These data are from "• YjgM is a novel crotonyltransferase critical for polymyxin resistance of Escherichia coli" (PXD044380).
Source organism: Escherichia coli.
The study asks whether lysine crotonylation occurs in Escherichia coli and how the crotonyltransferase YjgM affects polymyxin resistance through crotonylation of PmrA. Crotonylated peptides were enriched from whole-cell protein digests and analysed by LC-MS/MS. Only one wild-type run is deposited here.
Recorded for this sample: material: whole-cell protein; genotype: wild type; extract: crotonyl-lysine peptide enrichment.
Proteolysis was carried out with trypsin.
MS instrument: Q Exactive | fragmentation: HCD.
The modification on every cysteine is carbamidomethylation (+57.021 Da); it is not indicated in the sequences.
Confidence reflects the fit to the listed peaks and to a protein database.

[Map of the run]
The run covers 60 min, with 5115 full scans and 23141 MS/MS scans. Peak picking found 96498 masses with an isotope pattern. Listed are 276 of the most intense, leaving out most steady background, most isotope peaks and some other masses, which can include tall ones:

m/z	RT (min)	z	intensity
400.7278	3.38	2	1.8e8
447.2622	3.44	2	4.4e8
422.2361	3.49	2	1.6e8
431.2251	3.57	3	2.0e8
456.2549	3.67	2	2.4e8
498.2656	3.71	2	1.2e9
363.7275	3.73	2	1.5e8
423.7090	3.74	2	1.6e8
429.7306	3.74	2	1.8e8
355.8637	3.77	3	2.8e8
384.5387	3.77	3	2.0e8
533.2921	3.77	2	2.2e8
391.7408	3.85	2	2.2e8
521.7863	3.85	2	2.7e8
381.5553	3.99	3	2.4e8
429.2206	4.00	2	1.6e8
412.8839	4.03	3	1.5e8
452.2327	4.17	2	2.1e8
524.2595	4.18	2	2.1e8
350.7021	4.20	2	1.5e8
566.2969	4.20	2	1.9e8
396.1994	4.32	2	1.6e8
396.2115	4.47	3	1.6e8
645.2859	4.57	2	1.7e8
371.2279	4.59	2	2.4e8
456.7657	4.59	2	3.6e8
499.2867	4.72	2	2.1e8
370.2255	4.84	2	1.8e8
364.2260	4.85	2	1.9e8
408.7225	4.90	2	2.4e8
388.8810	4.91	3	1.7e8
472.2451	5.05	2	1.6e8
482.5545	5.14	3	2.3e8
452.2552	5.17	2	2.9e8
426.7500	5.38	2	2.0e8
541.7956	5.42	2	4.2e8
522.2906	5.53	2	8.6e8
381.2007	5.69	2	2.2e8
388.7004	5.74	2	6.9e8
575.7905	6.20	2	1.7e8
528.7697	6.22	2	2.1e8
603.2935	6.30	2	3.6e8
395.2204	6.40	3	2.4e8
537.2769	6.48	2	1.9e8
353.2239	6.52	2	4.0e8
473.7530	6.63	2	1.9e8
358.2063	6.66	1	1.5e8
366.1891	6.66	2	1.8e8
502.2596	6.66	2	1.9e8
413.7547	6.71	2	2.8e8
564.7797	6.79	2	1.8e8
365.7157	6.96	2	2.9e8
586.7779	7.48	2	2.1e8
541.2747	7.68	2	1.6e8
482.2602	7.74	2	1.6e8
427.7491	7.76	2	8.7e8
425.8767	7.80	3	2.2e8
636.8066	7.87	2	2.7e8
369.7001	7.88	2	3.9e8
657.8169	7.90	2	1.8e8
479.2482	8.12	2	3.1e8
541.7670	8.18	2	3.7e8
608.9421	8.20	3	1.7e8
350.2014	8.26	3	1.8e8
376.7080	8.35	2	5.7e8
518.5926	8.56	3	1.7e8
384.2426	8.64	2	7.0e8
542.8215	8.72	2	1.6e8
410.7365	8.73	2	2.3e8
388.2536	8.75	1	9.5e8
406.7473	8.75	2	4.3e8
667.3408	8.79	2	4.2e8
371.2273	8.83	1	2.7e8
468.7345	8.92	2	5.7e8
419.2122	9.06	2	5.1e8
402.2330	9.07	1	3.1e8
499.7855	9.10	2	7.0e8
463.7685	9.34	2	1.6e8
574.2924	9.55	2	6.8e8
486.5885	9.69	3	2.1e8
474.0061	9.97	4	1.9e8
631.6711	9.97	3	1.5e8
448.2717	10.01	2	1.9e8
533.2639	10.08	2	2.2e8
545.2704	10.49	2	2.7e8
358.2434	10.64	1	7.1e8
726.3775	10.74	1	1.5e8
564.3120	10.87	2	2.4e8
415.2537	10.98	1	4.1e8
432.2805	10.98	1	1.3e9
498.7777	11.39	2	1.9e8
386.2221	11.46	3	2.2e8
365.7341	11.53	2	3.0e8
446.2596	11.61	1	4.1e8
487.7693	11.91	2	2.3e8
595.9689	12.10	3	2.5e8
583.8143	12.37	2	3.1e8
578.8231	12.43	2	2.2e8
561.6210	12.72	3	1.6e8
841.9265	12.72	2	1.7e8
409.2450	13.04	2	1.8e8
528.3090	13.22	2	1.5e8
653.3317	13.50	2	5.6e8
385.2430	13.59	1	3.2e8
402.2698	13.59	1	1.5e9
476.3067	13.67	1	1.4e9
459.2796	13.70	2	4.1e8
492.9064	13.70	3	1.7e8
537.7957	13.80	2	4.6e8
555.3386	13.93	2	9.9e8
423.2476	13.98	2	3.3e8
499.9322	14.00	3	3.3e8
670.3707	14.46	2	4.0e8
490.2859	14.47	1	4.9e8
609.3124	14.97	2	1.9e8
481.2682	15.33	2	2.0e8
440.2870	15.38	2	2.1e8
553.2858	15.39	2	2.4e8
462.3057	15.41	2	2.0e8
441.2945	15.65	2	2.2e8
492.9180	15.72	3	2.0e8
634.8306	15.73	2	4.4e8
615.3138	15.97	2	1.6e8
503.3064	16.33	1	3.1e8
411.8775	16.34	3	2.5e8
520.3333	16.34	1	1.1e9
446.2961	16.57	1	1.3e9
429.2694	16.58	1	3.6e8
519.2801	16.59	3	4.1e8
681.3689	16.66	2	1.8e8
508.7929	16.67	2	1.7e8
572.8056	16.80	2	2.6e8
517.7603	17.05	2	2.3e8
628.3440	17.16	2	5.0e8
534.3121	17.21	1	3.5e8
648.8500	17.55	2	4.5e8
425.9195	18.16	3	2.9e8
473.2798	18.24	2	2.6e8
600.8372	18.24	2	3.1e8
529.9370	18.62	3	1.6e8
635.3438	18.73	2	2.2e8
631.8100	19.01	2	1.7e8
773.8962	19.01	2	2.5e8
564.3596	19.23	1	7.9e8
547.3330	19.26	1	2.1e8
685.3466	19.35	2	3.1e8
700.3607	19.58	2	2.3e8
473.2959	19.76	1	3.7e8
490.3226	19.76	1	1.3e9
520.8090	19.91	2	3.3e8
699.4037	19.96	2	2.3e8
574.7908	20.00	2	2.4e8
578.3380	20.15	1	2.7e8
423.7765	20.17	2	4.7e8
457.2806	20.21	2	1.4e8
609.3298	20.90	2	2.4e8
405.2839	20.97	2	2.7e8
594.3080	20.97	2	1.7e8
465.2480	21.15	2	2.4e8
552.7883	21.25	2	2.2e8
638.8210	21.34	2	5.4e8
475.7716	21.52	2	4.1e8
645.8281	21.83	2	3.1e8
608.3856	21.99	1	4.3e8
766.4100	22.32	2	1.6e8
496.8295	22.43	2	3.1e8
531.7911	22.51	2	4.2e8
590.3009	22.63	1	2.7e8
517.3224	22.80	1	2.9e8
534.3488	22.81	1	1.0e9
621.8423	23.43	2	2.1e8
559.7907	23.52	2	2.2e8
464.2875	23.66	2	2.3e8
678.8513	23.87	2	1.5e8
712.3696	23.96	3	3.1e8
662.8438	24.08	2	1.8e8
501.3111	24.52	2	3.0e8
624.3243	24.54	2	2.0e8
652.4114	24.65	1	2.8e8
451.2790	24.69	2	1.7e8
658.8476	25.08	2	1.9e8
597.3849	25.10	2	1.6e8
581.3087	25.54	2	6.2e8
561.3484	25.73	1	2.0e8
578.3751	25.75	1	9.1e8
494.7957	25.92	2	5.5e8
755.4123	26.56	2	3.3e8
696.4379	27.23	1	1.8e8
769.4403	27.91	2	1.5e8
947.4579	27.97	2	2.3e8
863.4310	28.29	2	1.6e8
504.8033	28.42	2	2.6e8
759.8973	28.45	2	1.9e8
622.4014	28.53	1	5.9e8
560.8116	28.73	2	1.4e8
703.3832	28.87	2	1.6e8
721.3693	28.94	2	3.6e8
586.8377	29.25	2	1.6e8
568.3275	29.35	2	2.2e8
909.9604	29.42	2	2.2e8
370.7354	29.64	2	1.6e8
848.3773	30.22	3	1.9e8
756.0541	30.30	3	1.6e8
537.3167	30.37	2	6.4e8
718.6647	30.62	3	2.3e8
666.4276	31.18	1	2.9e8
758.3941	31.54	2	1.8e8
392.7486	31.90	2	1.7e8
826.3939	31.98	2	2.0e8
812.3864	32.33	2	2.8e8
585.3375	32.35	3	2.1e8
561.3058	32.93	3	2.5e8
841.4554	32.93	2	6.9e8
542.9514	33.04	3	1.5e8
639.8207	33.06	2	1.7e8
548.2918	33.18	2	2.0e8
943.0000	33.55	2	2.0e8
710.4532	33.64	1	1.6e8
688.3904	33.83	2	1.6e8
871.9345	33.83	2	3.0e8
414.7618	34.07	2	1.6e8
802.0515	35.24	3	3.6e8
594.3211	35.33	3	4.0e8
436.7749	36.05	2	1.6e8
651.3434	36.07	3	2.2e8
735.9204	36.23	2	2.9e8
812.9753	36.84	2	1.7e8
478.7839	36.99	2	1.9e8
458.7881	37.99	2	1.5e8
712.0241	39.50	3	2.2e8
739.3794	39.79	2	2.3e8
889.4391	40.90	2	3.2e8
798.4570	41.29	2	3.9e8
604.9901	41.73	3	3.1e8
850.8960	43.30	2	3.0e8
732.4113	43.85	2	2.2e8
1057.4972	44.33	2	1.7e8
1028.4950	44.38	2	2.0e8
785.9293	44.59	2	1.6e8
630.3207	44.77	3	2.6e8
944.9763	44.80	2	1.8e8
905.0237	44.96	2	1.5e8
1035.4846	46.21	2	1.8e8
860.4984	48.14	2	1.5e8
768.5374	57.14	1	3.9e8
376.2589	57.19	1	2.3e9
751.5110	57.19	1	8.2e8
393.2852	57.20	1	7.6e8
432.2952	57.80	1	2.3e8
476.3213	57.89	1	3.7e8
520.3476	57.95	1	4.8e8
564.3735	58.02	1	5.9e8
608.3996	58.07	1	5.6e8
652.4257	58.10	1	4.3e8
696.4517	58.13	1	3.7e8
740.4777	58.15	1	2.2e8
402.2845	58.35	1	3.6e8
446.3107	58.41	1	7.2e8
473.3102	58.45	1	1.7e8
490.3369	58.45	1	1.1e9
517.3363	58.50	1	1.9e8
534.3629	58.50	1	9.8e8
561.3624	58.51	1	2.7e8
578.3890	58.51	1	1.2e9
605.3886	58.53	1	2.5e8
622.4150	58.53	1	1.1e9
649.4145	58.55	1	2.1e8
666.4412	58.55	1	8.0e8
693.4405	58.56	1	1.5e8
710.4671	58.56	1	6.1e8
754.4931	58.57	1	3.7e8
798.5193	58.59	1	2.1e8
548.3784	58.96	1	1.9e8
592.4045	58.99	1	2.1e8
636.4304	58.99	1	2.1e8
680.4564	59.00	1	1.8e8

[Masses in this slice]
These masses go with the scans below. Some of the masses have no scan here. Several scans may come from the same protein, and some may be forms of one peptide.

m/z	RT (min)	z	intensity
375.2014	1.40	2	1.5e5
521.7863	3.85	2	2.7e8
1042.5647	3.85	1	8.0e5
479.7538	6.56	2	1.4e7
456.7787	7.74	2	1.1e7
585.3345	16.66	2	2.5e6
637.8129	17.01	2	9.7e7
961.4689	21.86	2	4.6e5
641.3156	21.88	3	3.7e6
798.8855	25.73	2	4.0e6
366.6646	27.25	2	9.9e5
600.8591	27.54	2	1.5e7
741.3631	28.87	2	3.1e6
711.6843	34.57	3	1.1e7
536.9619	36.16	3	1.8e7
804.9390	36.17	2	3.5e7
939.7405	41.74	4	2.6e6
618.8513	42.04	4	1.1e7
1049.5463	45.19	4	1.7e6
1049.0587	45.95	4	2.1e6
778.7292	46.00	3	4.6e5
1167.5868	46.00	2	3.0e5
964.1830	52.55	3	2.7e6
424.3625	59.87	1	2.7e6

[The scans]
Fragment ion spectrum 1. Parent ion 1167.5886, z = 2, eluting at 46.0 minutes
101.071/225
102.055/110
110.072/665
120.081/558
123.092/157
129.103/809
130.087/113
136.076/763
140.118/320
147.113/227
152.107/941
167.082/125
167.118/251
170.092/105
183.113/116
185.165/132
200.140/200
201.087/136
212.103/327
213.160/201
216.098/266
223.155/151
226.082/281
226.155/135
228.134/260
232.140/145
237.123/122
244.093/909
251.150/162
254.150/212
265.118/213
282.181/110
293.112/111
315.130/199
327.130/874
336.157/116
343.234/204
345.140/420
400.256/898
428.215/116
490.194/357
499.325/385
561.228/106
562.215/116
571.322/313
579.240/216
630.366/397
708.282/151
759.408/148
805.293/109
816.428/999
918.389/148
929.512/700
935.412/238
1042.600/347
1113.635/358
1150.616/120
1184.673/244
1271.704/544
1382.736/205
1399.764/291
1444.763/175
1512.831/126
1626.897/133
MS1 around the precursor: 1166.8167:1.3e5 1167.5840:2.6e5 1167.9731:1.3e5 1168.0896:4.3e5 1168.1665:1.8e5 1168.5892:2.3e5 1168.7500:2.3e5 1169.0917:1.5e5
Ions assigned: 147.113: y1 +K | 343.234: y2 +K(cr) | 400.256: y3 +G | 499.325: y4 +V | 630.366: y5 +M | 759.408: y6 +E | 816.428: y7 +G | 929.512: y8 +I | 1042.600: y9 +I | 1113.635: y10 +A | 1184.673: y11 +A | 1271.704: y12 +S | 1399.764: y13 +Q | 1626.897: y15 +NL | 244.093: b2 +NE | 345.140: b3 +T | 579.240: b5 +YA | 708.282: b6 +E | 935.412: b8 +NL | 129.103: y1-H2O | 130.087: y1-NH3 | 1382.736: y13-NH3 | 226.082: b2-H2O | 327.130: b3-H2O | 490.194: b4-H2O | 561.228: b5-H2O | 562.215: b5-NH3 | 918.389: b8-NH3 | 216.098: a2 | 200.140: internal NL-CO | 201.087: internal AE | 226.155: internal GK(cr)-CO | 228.134: internal NL | 237.123: internal TY-CO | 254.150: internal GK(cr) | 265.118: internal TY | 315.130: internal AEN | 336.157: internal TYA | 428.215: internal AENL | 101.071: Q immonium | 102.055: E immonium | 136.076: Y immonium
Likeliest peptide: NETYAENLQSAAIIGEMVGK(cr)K (99%)
Source protein: Fe(3+) dicitrate-binding periplasmic protein FecB (fecB, P15028)

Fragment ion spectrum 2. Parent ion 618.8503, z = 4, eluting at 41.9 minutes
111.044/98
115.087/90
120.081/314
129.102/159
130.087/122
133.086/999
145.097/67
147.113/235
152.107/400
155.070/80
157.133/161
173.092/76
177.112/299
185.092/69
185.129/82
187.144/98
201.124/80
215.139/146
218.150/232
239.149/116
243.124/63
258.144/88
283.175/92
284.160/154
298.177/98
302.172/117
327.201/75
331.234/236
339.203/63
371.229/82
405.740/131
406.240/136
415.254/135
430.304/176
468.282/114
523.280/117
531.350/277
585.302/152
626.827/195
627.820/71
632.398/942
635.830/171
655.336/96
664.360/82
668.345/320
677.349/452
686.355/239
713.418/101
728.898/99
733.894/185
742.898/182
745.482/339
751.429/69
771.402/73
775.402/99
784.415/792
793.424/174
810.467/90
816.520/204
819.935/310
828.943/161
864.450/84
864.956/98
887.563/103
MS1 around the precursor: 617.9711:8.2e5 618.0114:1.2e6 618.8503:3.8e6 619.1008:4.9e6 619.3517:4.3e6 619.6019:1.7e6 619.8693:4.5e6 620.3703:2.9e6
Ions assigned: none
Likeliest peptide: unidentified

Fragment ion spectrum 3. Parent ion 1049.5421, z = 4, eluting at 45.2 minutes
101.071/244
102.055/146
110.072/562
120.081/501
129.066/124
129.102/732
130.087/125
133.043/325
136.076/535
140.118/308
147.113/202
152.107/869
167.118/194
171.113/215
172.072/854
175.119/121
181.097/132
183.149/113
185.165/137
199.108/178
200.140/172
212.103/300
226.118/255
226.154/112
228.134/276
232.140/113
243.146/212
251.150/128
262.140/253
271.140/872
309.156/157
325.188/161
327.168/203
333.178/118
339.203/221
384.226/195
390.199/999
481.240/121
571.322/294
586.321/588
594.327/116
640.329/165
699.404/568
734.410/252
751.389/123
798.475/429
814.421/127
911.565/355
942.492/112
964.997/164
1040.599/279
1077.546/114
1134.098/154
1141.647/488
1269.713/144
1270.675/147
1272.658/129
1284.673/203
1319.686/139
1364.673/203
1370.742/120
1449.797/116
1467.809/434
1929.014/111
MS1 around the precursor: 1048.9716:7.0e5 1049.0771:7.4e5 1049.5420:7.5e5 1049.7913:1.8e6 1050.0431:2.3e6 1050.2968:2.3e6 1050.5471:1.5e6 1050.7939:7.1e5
Ions assigned: 147.113: y1 +K | 262.140: y2 +D | 333.178: y3 +A | 390.199: y4 +G | 586.321: y5 +K(cr) | 699.404: y6 +L | 798.475: y7 +V | 911.565: y8 +I | 1040.599: y9 +E | 1141.647: y10 +T | 571.322: y10++ | 1269.713: y11 +Q | 1370.742: y12 +T | 1467.809: y13 +P | 734.410: y13++ | 814.421: y14++ +C | 172.072: b2 +GN | 271.140: b3 +V | 384.226: b4 +I | 1929.014: b18 | 964.997: b18++ | 1077.546: b21++ +PAG | 1134.098: b22++ +I | 1284.673: b25++ +TAE | 1364.673: b26++ +C | 129.102: y1-H2O | 130.087: y1-NH3 | 1449.797: y13-H2O | 481.240: b5-NH3 | 594.327: b6-NH3 | 1319.686: b13-NH3 | 243.146: a3 | 129.066: internal AG | 171.113: internal LG | 181.097: internal PT-H2O | 199.108: internal PT | 200.140: internal IN-CO | 226.118: internal PAG | 228.134: internal IN | 309.156: internal PTQ-H2O | 325.188: internal K(cr)GA | 327.168: internal PTQ | 339.203: internal QLP | 101.071: Q immonium | 102.055: E immonium | 110.072: H immonium | 120.081: F immonium | 133.043: C(cam) immonium
Likeliest peptide: GNVINLSLGFSHPVDHQLPAGITAECPTQTEIVLK(cr)GADK (99%)
Source protein: Large ribosomal subunit protein uL6 (rplF, P0AG57)

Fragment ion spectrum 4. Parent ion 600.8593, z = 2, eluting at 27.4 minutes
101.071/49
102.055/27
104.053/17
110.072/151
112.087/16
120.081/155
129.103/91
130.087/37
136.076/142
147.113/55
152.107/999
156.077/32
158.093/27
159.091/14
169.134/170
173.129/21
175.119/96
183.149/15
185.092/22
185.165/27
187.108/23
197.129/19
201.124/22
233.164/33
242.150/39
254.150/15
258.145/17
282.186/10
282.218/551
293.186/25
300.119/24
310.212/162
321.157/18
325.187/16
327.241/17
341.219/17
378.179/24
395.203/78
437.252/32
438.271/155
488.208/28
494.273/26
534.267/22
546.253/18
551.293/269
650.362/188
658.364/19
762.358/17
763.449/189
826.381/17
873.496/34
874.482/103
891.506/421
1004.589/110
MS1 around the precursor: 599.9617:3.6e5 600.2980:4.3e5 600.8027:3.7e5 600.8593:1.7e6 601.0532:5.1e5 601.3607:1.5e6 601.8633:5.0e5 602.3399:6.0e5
Ions assigned: 175.119: y1 +R | 395.203: y3 +GY | 494.273: y4 +V | 551.293: y5 +G | 650.362: y6 +V | 763.449: y7 +L | 891.506: y8 +Q | 1004.589: y9 +L | 310.212: b2 +K(cr)L | 438.271: b3 +Q | 158.093: y1-NH3 | 321.157: y2-NH3 | 378.179: y3-NH3 | 534.267: y5-NH3 | 874.482: y8-NH3 | 293.186: b2-NH3 | 169.134: a1 | 282.218: a2 | 242.150: internal LQ | 341.219: internal QLV | 101.071: Q immonium | 112.087: R-NH3 immonium | 136.076: Y immonium
Likeliest peptide: K(cr)LQLVGVGYR (99%)
Source protein: Large ribosomal subunit protein uL6 (rplF, P0AG57)

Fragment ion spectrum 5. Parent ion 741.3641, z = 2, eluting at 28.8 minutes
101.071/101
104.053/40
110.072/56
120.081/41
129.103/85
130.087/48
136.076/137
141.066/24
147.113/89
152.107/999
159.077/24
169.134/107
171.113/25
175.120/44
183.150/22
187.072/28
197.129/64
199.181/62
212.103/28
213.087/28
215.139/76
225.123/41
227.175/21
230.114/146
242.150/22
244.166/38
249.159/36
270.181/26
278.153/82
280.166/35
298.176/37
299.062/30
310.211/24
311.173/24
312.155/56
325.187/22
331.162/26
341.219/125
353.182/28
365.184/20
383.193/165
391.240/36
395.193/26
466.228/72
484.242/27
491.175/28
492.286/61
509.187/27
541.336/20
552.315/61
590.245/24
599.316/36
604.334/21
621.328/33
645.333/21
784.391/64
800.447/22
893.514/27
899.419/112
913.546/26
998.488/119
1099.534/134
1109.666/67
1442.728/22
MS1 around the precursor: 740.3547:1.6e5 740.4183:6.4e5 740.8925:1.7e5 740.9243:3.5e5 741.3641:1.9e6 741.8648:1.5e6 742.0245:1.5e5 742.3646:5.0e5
Ions assigned: 147.113: y1 +K | 278.153: y2 +M | 391.240: y3 +L | 492.286: y4 +T | 621.328: y5 +E | 784.391: y6 +Y | 899.419: y7 +D | 998.488: y8 +V | 1099.534: y9 +T | 187.072: b2 +AD | 383.193: b3 +K(cr) | 484.242: b4 +T | 129.103: y1-H2O | 130.087: y1-NH3 | 365.184: b3-H2O | 466.228: b4-H2O | 159.077: a2 | 509.187: internal DYET | 104.053: M immonium | 136.076: Y immonium
Likeliest peptide: ADK(cr)TVDYETLMK (99%)
Source protein: Biopolymer transport protein ExbD (exbD, P0ABV4)

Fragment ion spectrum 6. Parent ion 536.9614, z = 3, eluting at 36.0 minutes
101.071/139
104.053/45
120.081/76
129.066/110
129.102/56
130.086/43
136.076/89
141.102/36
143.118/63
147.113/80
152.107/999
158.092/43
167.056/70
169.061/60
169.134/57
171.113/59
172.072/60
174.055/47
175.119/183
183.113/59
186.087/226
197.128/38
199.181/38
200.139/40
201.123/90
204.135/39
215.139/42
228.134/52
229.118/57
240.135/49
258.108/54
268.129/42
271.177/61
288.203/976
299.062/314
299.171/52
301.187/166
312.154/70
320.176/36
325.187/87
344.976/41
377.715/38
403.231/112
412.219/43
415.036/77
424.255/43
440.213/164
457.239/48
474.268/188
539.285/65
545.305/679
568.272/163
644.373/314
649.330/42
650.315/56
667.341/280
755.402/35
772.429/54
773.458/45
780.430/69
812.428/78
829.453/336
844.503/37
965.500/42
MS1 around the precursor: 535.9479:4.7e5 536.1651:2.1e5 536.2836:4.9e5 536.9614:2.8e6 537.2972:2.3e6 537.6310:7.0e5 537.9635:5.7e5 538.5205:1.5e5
Ions assigned: 175.119: y1 +R | 288.203: y2 +L | 403.231: y3 +D | 474.268: y4 +A | 545.305: y5 +A | 644.373: y6 +V | 772.429: y7 +Q | 829.453: y8 +G | 129.066: b2 +GA | 440.213: b4 +DK(cr) | 568.272: b5 +Q | 667.341: b6 +V | 780.430: b7 +I | 965.500: b9 +GQ | 158.092: y1-NH3 | 271.177: y2-NH3 | 457.239: y4-NH3 | 755.402: y7-NH3 | 377.715: y7-H2O++ | 812.428: y8-NH3 | 649.330: b6-H2O | 650.315: b6-NH3 | 101.071: a2 | 412.219: a4 | 143.118: internal IG-CO | 171.113: internal IG | 186.087: internal GQ | 200.139: internal QV-CO | 201.123: internal DL-CO | 228.134: internal QV | 229.118: internal DL | 258.108: internal AAD | 299.171: internal IGQ | 312.154: internal DK(cr) | 325.187: internal K(cr)Q | 424.255: internal K(cr)QV | 539.285: internal DK(cr)QV
Likeliest peptide: GADK(cr)QVIGQVAADLR (99%)
Source protein: Large ribosomal subunit protein uL6 (rplF, P0AG57)

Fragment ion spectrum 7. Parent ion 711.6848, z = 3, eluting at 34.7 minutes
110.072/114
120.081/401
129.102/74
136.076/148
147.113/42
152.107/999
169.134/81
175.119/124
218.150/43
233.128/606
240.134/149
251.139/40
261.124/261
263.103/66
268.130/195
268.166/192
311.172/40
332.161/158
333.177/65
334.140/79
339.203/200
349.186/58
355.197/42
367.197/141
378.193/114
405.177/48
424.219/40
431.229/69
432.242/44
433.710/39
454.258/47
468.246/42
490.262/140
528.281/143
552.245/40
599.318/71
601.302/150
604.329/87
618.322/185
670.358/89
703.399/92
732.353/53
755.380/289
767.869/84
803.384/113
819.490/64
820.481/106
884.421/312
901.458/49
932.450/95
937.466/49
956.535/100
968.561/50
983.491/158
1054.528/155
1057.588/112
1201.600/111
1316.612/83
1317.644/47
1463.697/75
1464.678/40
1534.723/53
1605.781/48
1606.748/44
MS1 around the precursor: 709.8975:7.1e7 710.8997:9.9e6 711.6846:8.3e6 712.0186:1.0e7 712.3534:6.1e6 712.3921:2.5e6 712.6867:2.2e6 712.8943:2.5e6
Ions assigned: 175.119: y1 +R | 490.262: y4 +SVE | 618.322: y5 +Q | 755.380: y6 +H | 378.193: y6++ | 884.421: y7 +E | 983.491: y8 +V | 1054.528: y9 +A | 1201.600: y10 +F | 601.302: y10++ | 1316.612: y11 +D | 1463.697: y12 +F | 732.353: y12++ | 1534.723: y13 +A | 767.869: y13++ | 1605.781: y14 +A | 803.384: y14++ | 261.124: b2 +PY | 332.161: b3 +A | 528.281: b4 +K(cr) | 599.318: b5 +A | 670.358: b6 +A | 932.450: b8 +FD | 433.710: y7-H2O++ | 233.128: a2 | 263.103: internal FD | 268.166: internal AK(cr) | 334.140: internal AFD | 339.203: internal AK(cr)A | 405.177: internal AAFD | 431.229: internal YAK(cr) | 110.072: H immonium | 120.081: F immonium | 136.076: Y immonium
Likeliest peptide: PYAK(cr)AAFDFAVEHQSVER (90%)
Source protein: ATP synthase subunit delta (atpH, P0ABA5)

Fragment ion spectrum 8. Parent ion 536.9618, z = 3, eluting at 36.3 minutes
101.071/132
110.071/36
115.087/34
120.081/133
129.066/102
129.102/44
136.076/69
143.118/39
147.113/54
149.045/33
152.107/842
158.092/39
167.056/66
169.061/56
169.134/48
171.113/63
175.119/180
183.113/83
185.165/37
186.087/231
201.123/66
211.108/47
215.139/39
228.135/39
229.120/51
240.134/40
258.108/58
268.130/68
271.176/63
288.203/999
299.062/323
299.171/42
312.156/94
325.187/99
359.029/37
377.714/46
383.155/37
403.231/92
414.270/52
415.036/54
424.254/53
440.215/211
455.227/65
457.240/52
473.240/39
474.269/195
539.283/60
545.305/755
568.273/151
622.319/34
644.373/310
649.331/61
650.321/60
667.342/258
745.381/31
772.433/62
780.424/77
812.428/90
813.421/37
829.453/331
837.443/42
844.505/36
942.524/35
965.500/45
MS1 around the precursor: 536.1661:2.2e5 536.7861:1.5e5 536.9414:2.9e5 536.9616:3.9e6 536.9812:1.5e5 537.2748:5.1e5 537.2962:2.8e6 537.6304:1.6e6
Same precursor as scan 6 and at about the same time. Recurring here: that scan's y1, y2, y3, y4, y5, y6, y7 and y8.
Ions assigned: 175.119: y1 +R | 288.203: y2 +L | 403.231: y3 +D | 474.269: y4 +A | 545.305: y5 +A | 644.373: y6 +V | 772.433: y7 +Q | 829.453: y8 +G | 129.066: b2 +GA | 440.215: b4 +DK(cr) | 568.273: b5 +Q | 667.342: b6 +V | 780.424: b7 +I | 837.443: b8 +G | 965.500: b9 +Q | 158.092: y1-NH3 | 271.176: y2-NH3 | 457.240: y4-NH3 | 377.714: y7-H2O++ | 812.428: y8-NH3 | 649.331: b6-H2O | 650.321: b6-NH3 | 101.071: a2 | 143.118: internal IG-CO | 171.113: internal IG | 186.087: internal GQ | 201.123: internal DL-CO | 228.135: internal QV | 229.120: internal DL | 258.108: internal AAD | 299.171: internal IGQ | 312.156: internal DK(cr) | 325.187: internal K(cr)Q | 424.254: internal K(cr)QV | 539.283: internal DK(cr)QV
Likeliest peptide: GADK(cr)QVIGQVAADLR (99%)
Source protein: Large ribosomal subunit protein uL6 (rplF, P0AG57)

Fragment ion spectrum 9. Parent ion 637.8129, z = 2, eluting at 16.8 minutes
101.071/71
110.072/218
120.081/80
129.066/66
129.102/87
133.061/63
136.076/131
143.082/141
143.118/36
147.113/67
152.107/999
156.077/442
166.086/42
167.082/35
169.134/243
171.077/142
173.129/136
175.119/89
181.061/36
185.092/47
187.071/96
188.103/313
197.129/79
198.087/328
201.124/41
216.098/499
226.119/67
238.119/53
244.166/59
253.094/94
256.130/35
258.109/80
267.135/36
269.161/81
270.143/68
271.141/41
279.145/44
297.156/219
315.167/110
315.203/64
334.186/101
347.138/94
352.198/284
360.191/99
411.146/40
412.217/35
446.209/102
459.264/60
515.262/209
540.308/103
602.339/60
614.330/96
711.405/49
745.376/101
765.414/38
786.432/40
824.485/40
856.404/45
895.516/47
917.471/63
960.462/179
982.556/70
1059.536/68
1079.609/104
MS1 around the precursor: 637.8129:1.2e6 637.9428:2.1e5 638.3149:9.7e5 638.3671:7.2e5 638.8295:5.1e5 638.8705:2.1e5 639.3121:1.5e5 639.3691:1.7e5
Ions assigned: none
Likeliest peptide: no reliable match

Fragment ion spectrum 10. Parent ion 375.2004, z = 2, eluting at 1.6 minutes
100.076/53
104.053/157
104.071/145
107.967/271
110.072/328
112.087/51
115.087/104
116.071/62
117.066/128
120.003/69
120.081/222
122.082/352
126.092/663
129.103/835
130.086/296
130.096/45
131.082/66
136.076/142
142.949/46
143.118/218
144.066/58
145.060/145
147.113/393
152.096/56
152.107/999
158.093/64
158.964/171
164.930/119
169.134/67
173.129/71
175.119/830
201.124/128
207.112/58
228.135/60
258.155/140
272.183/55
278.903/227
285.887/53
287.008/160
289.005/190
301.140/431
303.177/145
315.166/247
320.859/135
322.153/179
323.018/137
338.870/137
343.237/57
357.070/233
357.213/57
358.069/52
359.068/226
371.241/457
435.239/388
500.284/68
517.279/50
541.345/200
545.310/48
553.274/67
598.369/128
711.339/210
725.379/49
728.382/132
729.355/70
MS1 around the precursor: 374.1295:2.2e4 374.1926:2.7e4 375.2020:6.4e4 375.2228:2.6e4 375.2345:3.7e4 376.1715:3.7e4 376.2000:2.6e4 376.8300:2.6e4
Ions assigned: none
Likeliest peptide: unknown

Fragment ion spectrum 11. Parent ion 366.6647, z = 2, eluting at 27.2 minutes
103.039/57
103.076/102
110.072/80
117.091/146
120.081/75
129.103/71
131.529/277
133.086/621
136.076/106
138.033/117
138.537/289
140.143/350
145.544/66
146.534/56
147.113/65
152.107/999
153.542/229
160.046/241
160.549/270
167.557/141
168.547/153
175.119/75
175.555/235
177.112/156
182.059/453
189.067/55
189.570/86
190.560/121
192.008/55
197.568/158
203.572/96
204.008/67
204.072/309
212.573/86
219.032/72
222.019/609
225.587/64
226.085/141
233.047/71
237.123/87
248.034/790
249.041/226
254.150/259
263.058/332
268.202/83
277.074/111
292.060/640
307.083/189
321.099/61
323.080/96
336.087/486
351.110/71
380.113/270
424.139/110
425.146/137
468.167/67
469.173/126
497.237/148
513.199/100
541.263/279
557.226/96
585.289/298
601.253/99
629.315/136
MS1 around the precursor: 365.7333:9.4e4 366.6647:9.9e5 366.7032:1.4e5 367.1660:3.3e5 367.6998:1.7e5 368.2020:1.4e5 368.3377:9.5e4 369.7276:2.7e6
Ions assigned: none
Likeliest peptide: unknown

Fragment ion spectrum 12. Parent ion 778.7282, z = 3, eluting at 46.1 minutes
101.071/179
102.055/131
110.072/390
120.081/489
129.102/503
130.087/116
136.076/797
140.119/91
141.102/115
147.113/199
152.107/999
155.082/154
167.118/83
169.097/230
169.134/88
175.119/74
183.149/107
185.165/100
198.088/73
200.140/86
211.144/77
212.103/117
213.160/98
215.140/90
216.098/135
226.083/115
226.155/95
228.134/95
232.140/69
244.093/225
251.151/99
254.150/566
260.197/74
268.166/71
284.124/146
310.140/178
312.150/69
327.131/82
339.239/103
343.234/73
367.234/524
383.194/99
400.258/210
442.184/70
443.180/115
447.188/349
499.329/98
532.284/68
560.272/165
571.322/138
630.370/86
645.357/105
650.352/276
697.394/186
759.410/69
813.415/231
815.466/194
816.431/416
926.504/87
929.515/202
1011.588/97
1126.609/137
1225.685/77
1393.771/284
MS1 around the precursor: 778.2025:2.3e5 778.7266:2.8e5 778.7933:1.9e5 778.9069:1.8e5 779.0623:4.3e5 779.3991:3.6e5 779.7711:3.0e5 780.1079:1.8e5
Same neutral mass as scan 1, at another charge and at about the same time. The peaks in common include that scan's y1, y2, y3, y4, y5, y6, y7 and y8.
Ions assigned: 147.113: y1 +K | 343.234: y2 +K(cr) | 400.258: y3 +G | 499.329: y4 +V | 630.370: y5 +M | 759.410: y6 +E | 816.431: y7 +G | 929.515: y8 +I | 244.093: b2 +NE | 129.102: y1-H2O | 130.087: y1-NH3 | 226.083: b2-H2O | 327.131: b3-H2O | 216.098: a2 | 101.071: Q immonium | 102.055: E immonium | 136.076: Y immonium
Likeliest peptide: NETYAENLQSAAIIGEMVGK(cr)K (90%)
Source protein: Fe(3+) dicitrate-binding periplasmic protein FecB (fecB, P15028)

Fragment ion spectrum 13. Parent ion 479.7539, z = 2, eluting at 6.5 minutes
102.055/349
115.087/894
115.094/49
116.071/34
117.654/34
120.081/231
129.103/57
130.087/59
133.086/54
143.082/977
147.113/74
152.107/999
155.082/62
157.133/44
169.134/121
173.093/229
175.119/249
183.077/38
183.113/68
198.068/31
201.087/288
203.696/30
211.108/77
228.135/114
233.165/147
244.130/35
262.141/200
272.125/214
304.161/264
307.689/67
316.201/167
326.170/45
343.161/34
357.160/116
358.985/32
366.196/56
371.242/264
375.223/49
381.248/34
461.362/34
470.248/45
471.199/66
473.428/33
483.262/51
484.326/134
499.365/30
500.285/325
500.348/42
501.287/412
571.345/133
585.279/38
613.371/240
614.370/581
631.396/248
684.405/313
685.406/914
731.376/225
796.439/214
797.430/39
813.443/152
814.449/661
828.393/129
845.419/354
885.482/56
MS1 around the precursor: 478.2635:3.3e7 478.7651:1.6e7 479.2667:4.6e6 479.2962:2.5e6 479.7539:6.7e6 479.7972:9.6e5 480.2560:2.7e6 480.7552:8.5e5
Ions assigned: 147.113: y1 +K | 262.141: y2 +D | 375.223: y3 +I | 571.345: y4 +K(cr) | 731.376: y5 +C | 366.196: y5++ | 845.419: y6 +N | 228.135: b2 +LN | 129.103: y1-H2O | 130.087: y1-NH3 | 244.130: y2-H2O | 828.393: y6-NH3 | 211.108: b2-NH3
Likeliest peptide: LNCK(cr)IDK (90%)
Source protein: ATP synthase subunit delta (atpH, P0ABA5)

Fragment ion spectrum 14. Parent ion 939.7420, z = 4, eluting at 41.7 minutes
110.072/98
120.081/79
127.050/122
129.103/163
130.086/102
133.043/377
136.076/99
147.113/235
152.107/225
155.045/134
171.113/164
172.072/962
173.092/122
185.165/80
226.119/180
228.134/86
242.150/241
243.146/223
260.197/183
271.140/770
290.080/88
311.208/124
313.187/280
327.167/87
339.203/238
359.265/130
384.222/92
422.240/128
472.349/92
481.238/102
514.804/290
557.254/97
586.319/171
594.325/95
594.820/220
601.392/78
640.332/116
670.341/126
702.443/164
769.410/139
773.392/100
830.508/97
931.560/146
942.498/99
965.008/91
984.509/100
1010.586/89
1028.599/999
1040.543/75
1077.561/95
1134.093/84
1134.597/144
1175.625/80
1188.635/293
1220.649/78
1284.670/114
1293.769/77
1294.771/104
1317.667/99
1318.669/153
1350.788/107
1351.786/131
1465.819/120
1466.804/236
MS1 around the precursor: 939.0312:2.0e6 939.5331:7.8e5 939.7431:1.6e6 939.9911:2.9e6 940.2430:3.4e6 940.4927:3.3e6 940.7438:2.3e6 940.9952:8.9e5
Compared with scan 3, this peptide measures about 439.20 Da lighter. Shared peaks include scan 3's b2, b3, b4, b18++, b21++, b22++, b25++ and y1. Shifted by that mass: scan 3's y6 to 260.197 (y2 here), y7 to 359.265 (y3 here), y9 to 601.392 (y5 here), y10 to 702.443 (y6 here), y13 to 1028.599 (y9 here).
Ions assigned: 147.113: y1 +K | 260.197: y2 +L | 359.265: y3 +V | 472.349: y4 +I | 601.392: y5 +E | 702.443: y6 +T | 1028.599: y9 +PTQ | 514.804: y9++ | 1188.635: y10 +C | 594.820: y10++ | 1317.667: y11 +E | 172.072: b2 +GN | 271.140: b3 +V | 384.222: b4 +I | 965.008: b18++ | 1077.561: b21++ +PAG | 1134.093: b22++ +I | 1284.670: b25++ +TAE | 129.103: y1-H2O | 130.086: y1-NH3 | 1010.586: y9-H2O | 155.045: b2-NH3 | 481.238: b5-NH3 | 594.325: b6-NH3 | 1040.543: b20-NH3++ | 1175.625: b23-H2O++ | 243.146: a3 | 171.113: internal LG | 173.092: internal TA | 226.119: internal PAG | 228.134: internal IN | 242.150: internal QL | 290.080: internal EC | 327.167: internal PTQ | 339.203: internal QLP | 557.254: internal PTQTE | 670.341: internal PTQTEI | 110.072: H immonium | 120.081: F immonium | 133.043: C(cam) immonium | 1134.597: b22++ M+1 | 1318.669: y11 M+1
Likeliest peptide: GNVINLSLGFSHPVDHQLPAGITAECPTQTEIVLK (99%)
Source protein: Large ribosomal subunit protein uL6 (rplF, P0AG57)

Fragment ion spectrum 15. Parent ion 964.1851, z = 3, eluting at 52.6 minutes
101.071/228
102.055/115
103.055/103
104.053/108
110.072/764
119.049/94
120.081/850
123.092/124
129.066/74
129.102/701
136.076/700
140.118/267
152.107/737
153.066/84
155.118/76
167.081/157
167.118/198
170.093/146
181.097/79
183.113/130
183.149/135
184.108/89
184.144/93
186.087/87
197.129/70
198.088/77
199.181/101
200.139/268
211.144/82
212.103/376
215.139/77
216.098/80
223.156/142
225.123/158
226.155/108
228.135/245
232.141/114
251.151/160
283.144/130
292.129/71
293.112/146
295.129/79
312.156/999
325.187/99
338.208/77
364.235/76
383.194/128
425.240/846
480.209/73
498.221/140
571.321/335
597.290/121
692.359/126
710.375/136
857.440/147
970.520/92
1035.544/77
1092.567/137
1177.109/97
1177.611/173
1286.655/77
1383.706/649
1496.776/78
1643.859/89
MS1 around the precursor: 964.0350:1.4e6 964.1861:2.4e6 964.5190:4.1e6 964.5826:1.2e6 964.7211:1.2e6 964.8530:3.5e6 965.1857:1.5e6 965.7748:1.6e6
Ions assigned: 1092.567: y10 | 1286.655: y12 +GH | 1383.706: y13 +P | 692.359: y13++ | 1496.776: y14 +I | 1643.859: y15 +F | 1177.109: y22++ | 312.156: b2 +DK(cr) | 425.240: b3 +L | 1035.544: b9 | 295.129: b2-NH3 | 183.149: internal LP-CO | 197.129: internal TL-H2O | 211.144: internal LP | 215.139: internal TL | 293.112: internal YE | 383.194: internal PLGD | 498.221: internal PLGDD | 597.290: internal PLGDDV | 102.055: E immonium | 110.072: H immonium | 120.081: F immonium | 136.076: Y immonium | 1177.611: y22++ M+1
Likeliest peptide: DK(cr)LLPLGDDVIFIPGHGPLSTLGYER (90%)
Source protein: Hydroxyacylglutathione hydrolase GloC (gloC, P75849)

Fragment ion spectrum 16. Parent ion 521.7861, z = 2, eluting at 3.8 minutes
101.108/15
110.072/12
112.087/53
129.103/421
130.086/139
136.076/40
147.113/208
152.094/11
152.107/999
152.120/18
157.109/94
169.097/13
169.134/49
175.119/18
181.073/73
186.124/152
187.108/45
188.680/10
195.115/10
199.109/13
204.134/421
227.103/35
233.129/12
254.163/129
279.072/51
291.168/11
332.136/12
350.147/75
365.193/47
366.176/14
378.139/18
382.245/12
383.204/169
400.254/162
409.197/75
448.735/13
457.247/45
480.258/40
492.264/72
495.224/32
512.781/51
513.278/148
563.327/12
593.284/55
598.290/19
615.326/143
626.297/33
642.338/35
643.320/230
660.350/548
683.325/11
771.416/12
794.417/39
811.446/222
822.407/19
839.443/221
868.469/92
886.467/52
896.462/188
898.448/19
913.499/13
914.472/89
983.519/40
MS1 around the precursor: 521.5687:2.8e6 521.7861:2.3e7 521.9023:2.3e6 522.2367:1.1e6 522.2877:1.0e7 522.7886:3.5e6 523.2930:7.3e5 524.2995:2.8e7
Ions assigned: 147.113: y1 +K | 204.134: y2 +G | 400.254: y3 +K(cr) | 886.467: y7 | 254.163: b2 +RP | 383.204: b3 +E | 480.258: b4 +P | 643.320: b5 +Y | 839.443: b6 +K(cr) | 896.462: b7 +G | 448.735: b7++ | 129.103: y1-H2O | 130.086: y1-NH3 | 186.124: y2-H2O | 187.108: y2-NH3 | 382.245: y3-H2O | 365.193: b3-H2O | 366.176: b3-NH3 | 626.297: b5-NH3 | 822.407: b6-NH3 | 615.326: a5 | 811.446: a6 | 868.469: a7 | 512.781: parent-H2O++ | 513.278: parent-NH3++ | 199.109: internal PE-CO | 227.103: internal PE | 457.247: internal PYK(cr) | 101.108: K immonium | 112.087: R-NH3 immonium | 136.076: Y immonium
Likeliest peptide: RPEPYK(cr)GK (99%)
Source protein: Large ribosomal subunit protein uL6 (rplF, P0AG57)

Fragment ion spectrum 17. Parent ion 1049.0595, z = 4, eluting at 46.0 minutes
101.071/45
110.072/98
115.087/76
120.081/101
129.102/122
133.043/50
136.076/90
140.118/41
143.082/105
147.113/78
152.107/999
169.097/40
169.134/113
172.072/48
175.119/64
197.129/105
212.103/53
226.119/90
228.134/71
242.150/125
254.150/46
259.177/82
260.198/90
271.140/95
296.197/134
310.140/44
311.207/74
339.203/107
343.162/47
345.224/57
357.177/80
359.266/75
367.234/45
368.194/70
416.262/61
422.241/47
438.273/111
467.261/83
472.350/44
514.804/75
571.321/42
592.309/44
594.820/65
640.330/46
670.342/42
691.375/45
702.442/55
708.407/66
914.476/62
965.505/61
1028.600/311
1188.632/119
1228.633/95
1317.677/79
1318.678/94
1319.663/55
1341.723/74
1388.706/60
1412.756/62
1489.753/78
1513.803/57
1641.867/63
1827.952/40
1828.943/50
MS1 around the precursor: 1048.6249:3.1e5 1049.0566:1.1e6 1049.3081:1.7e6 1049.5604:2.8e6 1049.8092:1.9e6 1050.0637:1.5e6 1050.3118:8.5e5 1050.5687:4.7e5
Against scan 14, this peptide measures about 437.27 Da heavier. The peaks in common include scan 14's y3, y4, y6, y9, y9++, y10, y10++ and y11. Shifted by that mass: that scan's b3 to 708.407 (b7 here).
Ions assigned: 147.113: y1 +K | 260.198: y2 +L | 359.266: y3 +V | 472.350: y4 +I | 702.442: y6 +TE | 1028.600: y9 +PTQ | 514.804: y9++ | 1188.632: y10 +C | 594.820: y10++ | 1317.677: y11 +E | 1388.706: y12 +A | 1489.753: y13 +T | 1827.952: y17 | 914.476: y17++ | 143.082: b2 +AA | 242.150: b3 +V | 438.273: b4 +K(cr) | 708.407: b7 +GNV | 129.102: y1-H2O | 1641.867: y15-H2O | 1318.678: y24-H2O++ | 592.309: b6-NH3 | 691.375: b7-NH3 | 115.087: a2 | 226.119: internal PAG | 271.140: internal GNV | 339.203: internal QLP | 367.234: internal AVK(cr) | 368.194: internal K(cr)GN | 467.261: internal VK(cr)GN | 670.342: internal PTQTEI | 101.071: Q immonium | 110.072: H immonium | 120.081: F immonium | 133.043: C(cam) immonium | 1828.943: y17 M+1
Likeliest peptide: AAVK(cr)GNVINLSLGFSHPVDHQLPAGITAECPTQTEIVLK (90%)
Source protein: Large ribosomal subunit protein uL6 (rplF, P0AG57)

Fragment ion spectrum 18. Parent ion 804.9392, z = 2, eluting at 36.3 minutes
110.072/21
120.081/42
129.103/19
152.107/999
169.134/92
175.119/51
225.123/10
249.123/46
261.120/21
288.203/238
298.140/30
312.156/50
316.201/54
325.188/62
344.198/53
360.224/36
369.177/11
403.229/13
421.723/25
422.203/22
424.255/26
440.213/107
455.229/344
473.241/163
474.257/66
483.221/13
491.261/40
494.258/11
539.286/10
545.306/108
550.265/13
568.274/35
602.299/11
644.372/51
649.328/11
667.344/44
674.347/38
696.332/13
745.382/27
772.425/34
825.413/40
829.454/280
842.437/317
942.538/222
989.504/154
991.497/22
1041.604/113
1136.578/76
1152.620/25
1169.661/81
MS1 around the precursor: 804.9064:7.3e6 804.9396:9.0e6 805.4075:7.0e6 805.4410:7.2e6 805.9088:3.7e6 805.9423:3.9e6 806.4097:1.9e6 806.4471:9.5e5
Same neutral mass as scan 8, in a different charge state and at about the same time. Recurring here: scan 8's b6, y1, y2, y3, y5, y6, y7 and y8.
Ions assigned: 175.119: y1 +R | 288.203: y2 +L | 403.229: y3 +D | 545.306: y5 +AA | 644.372: y6 +V | 772.425: y7 +Q | 829.454: y8 +G | 942.538: y9 +I | 1041.604: y10 +V | 1169.661: y11 +Q | 440.213: b4 | 568.274: b5 +Q | 667.344: b6 +V | 422.203: b4-H2O | 550.265: b5-H2O | 649.328: b6-H2O | 474.257: b9-H2O++ | 424.255: internal K(cr)QV | 539.286: internal DK(cr)QV
Likeliest peptide: GADK(cr)QVIGQVAADLR (99%)
Source protein: Large ribosomal subunit protein uL6 (rplF, P0AG57)

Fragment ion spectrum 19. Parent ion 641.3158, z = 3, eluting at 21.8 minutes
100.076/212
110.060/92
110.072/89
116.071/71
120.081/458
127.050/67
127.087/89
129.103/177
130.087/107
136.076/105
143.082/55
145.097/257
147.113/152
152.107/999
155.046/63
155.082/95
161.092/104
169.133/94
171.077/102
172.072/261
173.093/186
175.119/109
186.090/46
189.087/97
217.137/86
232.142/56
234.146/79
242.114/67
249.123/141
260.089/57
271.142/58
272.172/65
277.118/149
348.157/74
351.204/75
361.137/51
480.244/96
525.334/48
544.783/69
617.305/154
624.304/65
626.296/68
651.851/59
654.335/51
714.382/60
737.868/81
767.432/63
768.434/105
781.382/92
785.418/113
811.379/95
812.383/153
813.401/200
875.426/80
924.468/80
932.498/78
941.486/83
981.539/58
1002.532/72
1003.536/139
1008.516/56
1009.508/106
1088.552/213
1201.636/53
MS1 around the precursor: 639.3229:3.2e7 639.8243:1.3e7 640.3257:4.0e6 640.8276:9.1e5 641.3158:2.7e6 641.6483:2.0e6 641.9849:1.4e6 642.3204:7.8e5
Ions assigned: 147.113: y1 +K | 351.204: y3 +GF | 480.244: y4 +E | 617.305: y5 +H | 941.486: y7 +QK(cr) | 1088.552: y8 +F | 544.783: y8++ | 1201.636: y9 +L | 651.851: y10++ +T | 737.868: y12++ +GD | 781.382: y13++ +S | 875.426: y15++ +ST | 173.093: b2 +AT | 129.103: y1-H2O | 130.087: y1-NH3 | 924.468: y7-NH3 | 155.082: b2-H2O | 242.114: b3-H2O | 145.097: a2 | 260.089: internal SGD | 361.137: internal TSGD | 110.072: H immonium | 120.081: F immonium
Likeliest peptide: ATSTSGDTLFQK(cr)HEGFK (99%)
Source protein: Long-chain fatty acid transport protein (fadL, Q8XCN6)

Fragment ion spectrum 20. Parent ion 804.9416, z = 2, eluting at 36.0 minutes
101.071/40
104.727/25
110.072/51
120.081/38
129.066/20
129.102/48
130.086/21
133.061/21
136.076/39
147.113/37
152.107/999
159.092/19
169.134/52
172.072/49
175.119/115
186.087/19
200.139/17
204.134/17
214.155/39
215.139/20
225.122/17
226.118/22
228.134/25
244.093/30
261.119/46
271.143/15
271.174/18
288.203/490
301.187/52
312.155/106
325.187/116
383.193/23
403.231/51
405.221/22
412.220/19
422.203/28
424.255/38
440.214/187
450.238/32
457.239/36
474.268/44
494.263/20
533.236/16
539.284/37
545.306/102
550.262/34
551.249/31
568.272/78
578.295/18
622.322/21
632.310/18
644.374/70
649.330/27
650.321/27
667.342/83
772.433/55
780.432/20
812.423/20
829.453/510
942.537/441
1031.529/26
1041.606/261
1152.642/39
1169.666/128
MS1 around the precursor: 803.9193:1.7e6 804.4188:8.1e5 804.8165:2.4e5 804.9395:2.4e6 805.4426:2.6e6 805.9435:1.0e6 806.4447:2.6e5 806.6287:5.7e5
The same precursor as scan 18 and at about the same time. The peaks in common include scan 18's y3, y5, y6, y7, y8, y9, y10 and y11.
Ions assigned: 175.119: y1 +R | 288.203: y2 +L | 403.231: y3 +D | 474.268: y4 +A | 545.306: y5 +A | 644.374: y6 +V | 772.433: y7 +Q | 829.453: y8 +G | 942.537: y9 +I | 1041.606: y10 +V | 1169.666: y11 +Q | 129.066: b2 +GA | 244.093: b3 +D | 440.214: b4 +K(cr) | 568.272: b5 +Q | 667.342: b6 +V | 780.432: b7 +I | 271.174: y2-NH3 | 457.239: y4-NH3 | 812.423: y8-NH3 | 1152.642: y11-NH3 | 422.203: b4-H2O | 550.262: b5-H2O | 551.249: b5-NH3 | 649.330: b6-H2O | 650.321: b6-NH3 | 101.071: a2 | 412.220: a4 | 186.087: internal GQ | 200.139: internal QV-CO | 228.134: internal QV | 312.155: internal DK(cr) | 325.187: internal K(cr)Q | 383.193: internal ADK(cr) | 424.255: internal K(cr)QV | 539.284: internal DK(cr)QV
Likeliest peptide: GADK(cr)QVIGQVAADLR (99%)
Source protein: Large ribosomal subunit protein uL6 (rplF, P0AG57)

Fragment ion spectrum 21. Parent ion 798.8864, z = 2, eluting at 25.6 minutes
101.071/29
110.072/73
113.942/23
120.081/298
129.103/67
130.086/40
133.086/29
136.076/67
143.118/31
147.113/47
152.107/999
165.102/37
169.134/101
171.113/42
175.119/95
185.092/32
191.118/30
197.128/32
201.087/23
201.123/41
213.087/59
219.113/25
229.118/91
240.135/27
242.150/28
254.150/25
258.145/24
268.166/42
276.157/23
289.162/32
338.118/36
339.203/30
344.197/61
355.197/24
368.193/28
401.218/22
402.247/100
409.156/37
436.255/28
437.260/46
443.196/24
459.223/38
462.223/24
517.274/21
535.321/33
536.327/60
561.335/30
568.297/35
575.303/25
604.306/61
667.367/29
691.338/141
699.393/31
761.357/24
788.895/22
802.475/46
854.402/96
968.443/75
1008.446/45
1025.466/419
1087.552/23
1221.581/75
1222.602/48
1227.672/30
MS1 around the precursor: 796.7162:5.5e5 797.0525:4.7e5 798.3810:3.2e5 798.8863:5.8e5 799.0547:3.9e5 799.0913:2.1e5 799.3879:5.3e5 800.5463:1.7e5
Ions assigned: 175.119: y1 +R | 289.162: y2 +N | 402.247: y3 +L | 517.274: y4 +D | 604.306: y5 +S | 691.338: y6 +S | 854.402: y7 +Y | 968.443: y8 +N | 1025.466: y9 +G | 1221.581: y10 +K(cr) | 229.118: b2 +ID | 1008.446: y9-NH3 | 201.123: a2 | 368.193: internal K(cr)GN | 401.218: internal FK(cr)G | 459.223: internal DFK(cr) | 120.081: F immonium | 136.076: Y immonium
Likeliest peptide: IDFK(cr)GNYSSDLNR (99%)
Source protein: Long-chain fatty acid transport protein (fadL, Q8XCN6)

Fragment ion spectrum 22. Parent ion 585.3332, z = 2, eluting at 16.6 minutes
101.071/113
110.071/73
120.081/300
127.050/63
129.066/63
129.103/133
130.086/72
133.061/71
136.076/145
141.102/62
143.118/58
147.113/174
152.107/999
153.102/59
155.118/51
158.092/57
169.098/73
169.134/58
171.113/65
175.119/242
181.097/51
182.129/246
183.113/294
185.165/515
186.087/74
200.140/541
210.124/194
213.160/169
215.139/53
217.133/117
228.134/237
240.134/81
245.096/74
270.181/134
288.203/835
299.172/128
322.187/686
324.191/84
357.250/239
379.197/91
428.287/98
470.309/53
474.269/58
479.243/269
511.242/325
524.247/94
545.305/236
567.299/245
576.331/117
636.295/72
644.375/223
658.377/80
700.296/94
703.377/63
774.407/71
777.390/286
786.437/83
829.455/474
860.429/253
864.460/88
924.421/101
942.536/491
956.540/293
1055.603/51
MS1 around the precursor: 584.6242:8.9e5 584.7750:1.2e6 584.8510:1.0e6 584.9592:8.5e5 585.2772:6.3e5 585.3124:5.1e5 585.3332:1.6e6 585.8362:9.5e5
Against scan 6, this peptide measures about 439.21 Da lighter. Recurring here: that scan's y1, y2, y4, y5, y6 and y8. Moved by the same mass: scan 6's b6 to 228.134 (b2 here).
Ions assigned: 175.119: y1 +R | 288.203: y2 +L | 474.269: y4 +AD | 545.305: y5 +A | 644.375: y6 +V | 829.455: y8 +GQ | 942.536: y9 +I | 228.134: b2 +QV | 158.092: y1-NH3 | 210.124: b2-H2O | 324.191: b3-NH3 | 864.460: b9-H2O | 101.071: a1 | 200.140: a2 | 576.331: parent-H2O++ | 299.172: internal IGQ
Likeliest peptide: QVIGQVAADLR (99%)
Source protein: Large ribosomal subunit protein uL6 (rplF, P0AG57)
Apparently also in the isolation window: IVGLQTEAPLK, charge 2, m/z 584.85; its peaks: 147.113: y1 | 213.160: b2 | 270.181: b3 | 357.250: y3 | 428.287: y4 | 658.377: y6 | 786.437: y7 | 956.540: y9

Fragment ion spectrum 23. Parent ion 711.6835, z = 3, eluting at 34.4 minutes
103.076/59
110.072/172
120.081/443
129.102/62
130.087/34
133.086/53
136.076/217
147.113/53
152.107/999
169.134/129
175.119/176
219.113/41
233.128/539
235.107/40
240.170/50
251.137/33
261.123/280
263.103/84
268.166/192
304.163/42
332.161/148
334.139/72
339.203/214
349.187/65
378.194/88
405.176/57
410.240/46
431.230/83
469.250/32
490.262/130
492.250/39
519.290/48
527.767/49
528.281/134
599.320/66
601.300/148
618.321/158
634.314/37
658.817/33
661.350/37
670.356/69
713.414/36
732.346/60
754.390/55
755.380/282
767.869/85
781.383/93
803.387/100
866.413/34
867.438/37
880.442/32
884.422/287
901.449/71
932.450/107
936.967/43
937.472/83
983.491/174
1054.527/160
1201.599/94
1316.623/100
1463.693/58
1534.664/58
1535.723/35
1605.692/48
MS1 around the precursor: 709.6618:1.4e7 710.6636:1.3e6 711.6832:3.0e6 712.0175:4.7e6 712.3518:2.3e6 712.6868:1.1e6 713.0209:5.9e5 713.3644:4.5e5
Same precursor as scan 7 and at about the same time. Recurring here: scan 7's y9, y10, y10++, y11, y12, y12++, y13++ and y14++.
Ions assigned: 175.119: y1 +R | 304.163: y2 +E | 490.262: y4 +SV | 618.321: y5 +Q | 755.380: y6 +H | 378.194: y6++ | 884.422: y7 +E | 983.491: y8 +V | 492.250: y8++ | 1054.527: y9 +A | 527.767: y9++ | 1201.599: y10 +F | 601.300: y10++ | 1316.623: y11 +D | 658.817: y11++ | 1463.693: y12 +F | 732.346: y12++ | 767.869: y13++ +A | 803.387: y14++ +A | 901.449: y15++ +K(cr) | 936.967: y16++ +A | 261.123: b2 +PY | 332.161: b3 +A | 528.281: b4 +K(cr) | 599.320: b5 +A | 670.356: b6 +A | 932.450: b8 +FD | 866.413: y7-H2O | 233.128: a2 | 219.113: internal AF | 235.107: internal YA | 240.170: internal AK(cr)-CO | 263.103: internal FD | 268.166: internal AK(cr) | 334.139: internal AFD | 339.203: internal AK(cr)A | 405.176: internal AAFD | 410.240: internal AK(cr)AA | 431.230: internal YAK(cr) | 110.072: H immonium | 120.081: F immonium | 136.076: Y immonium | 937.472: y16++ M+1
Likeliest peptide: PYAK(cr)AAFDFAVEHQSVER (90%)
Source protein: ATP synthase subunit delta (atpH, P0ABA5)

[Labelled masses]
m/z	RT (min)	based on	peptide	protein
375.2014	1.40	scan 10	unknown	-
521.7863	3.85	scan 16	RPEPYK(cr)GK	rplF
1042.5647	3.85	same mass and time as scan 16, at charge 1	RPEPYK(cr)GK	rplF
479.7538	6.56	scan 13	LNCK(cr)IDK	atpH
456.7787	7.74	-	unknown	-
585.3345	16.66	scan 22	QVIGQVAADLR	rplF
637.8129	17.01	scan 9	unknown	-
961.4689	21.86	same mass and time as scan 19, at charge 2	ATSTSGDTLFQK(cr)HEGFK	fadL
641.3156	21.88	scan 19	ATSTSGDTLFQK(cr)HEGFK	fadL
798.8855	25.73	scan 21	IDFK(cr)GNYSSDLNR	fadL
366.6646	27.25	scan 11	unknown	-
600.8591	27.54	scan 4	K(cr)LQLVGVGYR	rplF
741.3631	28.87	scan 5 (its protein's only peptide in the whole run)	ADK(cr)TVDYETLMK	exbD (rests on one peptide)
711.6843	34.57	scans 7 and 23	PYAK(cr)AAFDFAVEHQSVER	atpH
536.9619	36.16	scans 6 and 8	GADK(cr)QVIGQVAADLR	rplF
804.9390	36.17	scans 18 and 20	GADK(cr)QVIGQVAADLR	rplF
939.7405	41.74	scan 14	GNVINLSLGFSHPVDHQLPAGITAECPTQTEIVLK	rplF
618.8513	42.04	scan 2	unknown	-
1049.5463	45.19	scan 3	GNVINLSLGFSHPVDHQLPAGITAECPTQTEIVLK(cr)GADK	rplF
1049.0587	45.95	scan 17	AAVK(cr)GNVINLSLGFSHPVDHQLPAGITAECPTQTEIVLK	rplF
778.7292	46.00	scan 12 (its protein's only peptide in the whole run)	NETYAENLQSAAIIGEMVGK(cr)K	fecB (rests on one peptide)
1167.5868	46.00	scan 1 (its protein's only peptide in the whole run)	NETYAENLQSAAIIGEMVGK(cr)K	fecB (rests on one peptide)
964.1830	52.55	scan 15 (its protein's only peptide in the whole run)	DK(cr)LLPLGDDVIFIPGHGPLSTLGYER	gloC (rests on one peptide)
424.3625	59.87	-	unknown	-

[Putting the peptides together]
- Scans 3, 4, 6, 8, 14, 16, 17, 18, 20 and 22: 7 peptides of Large ribosomal subunit protein uL6 (rplF, P0AG57). These scans cover residues 86-149 and 153-160 of its 177 residues.
- Scans 7, 13 and 23: 2 peptides of ATP synthase subunit delta (atpH, P0ABA5). These scans cover residues 10-27 and 139-145 of its 177 residues.
- Scans 19 and 21: 2 peptides of Long-chain fatty acid transport protein (fadL, Q8XCN6). These scans cover residues 258-270 and 331-347 of its 446 residues.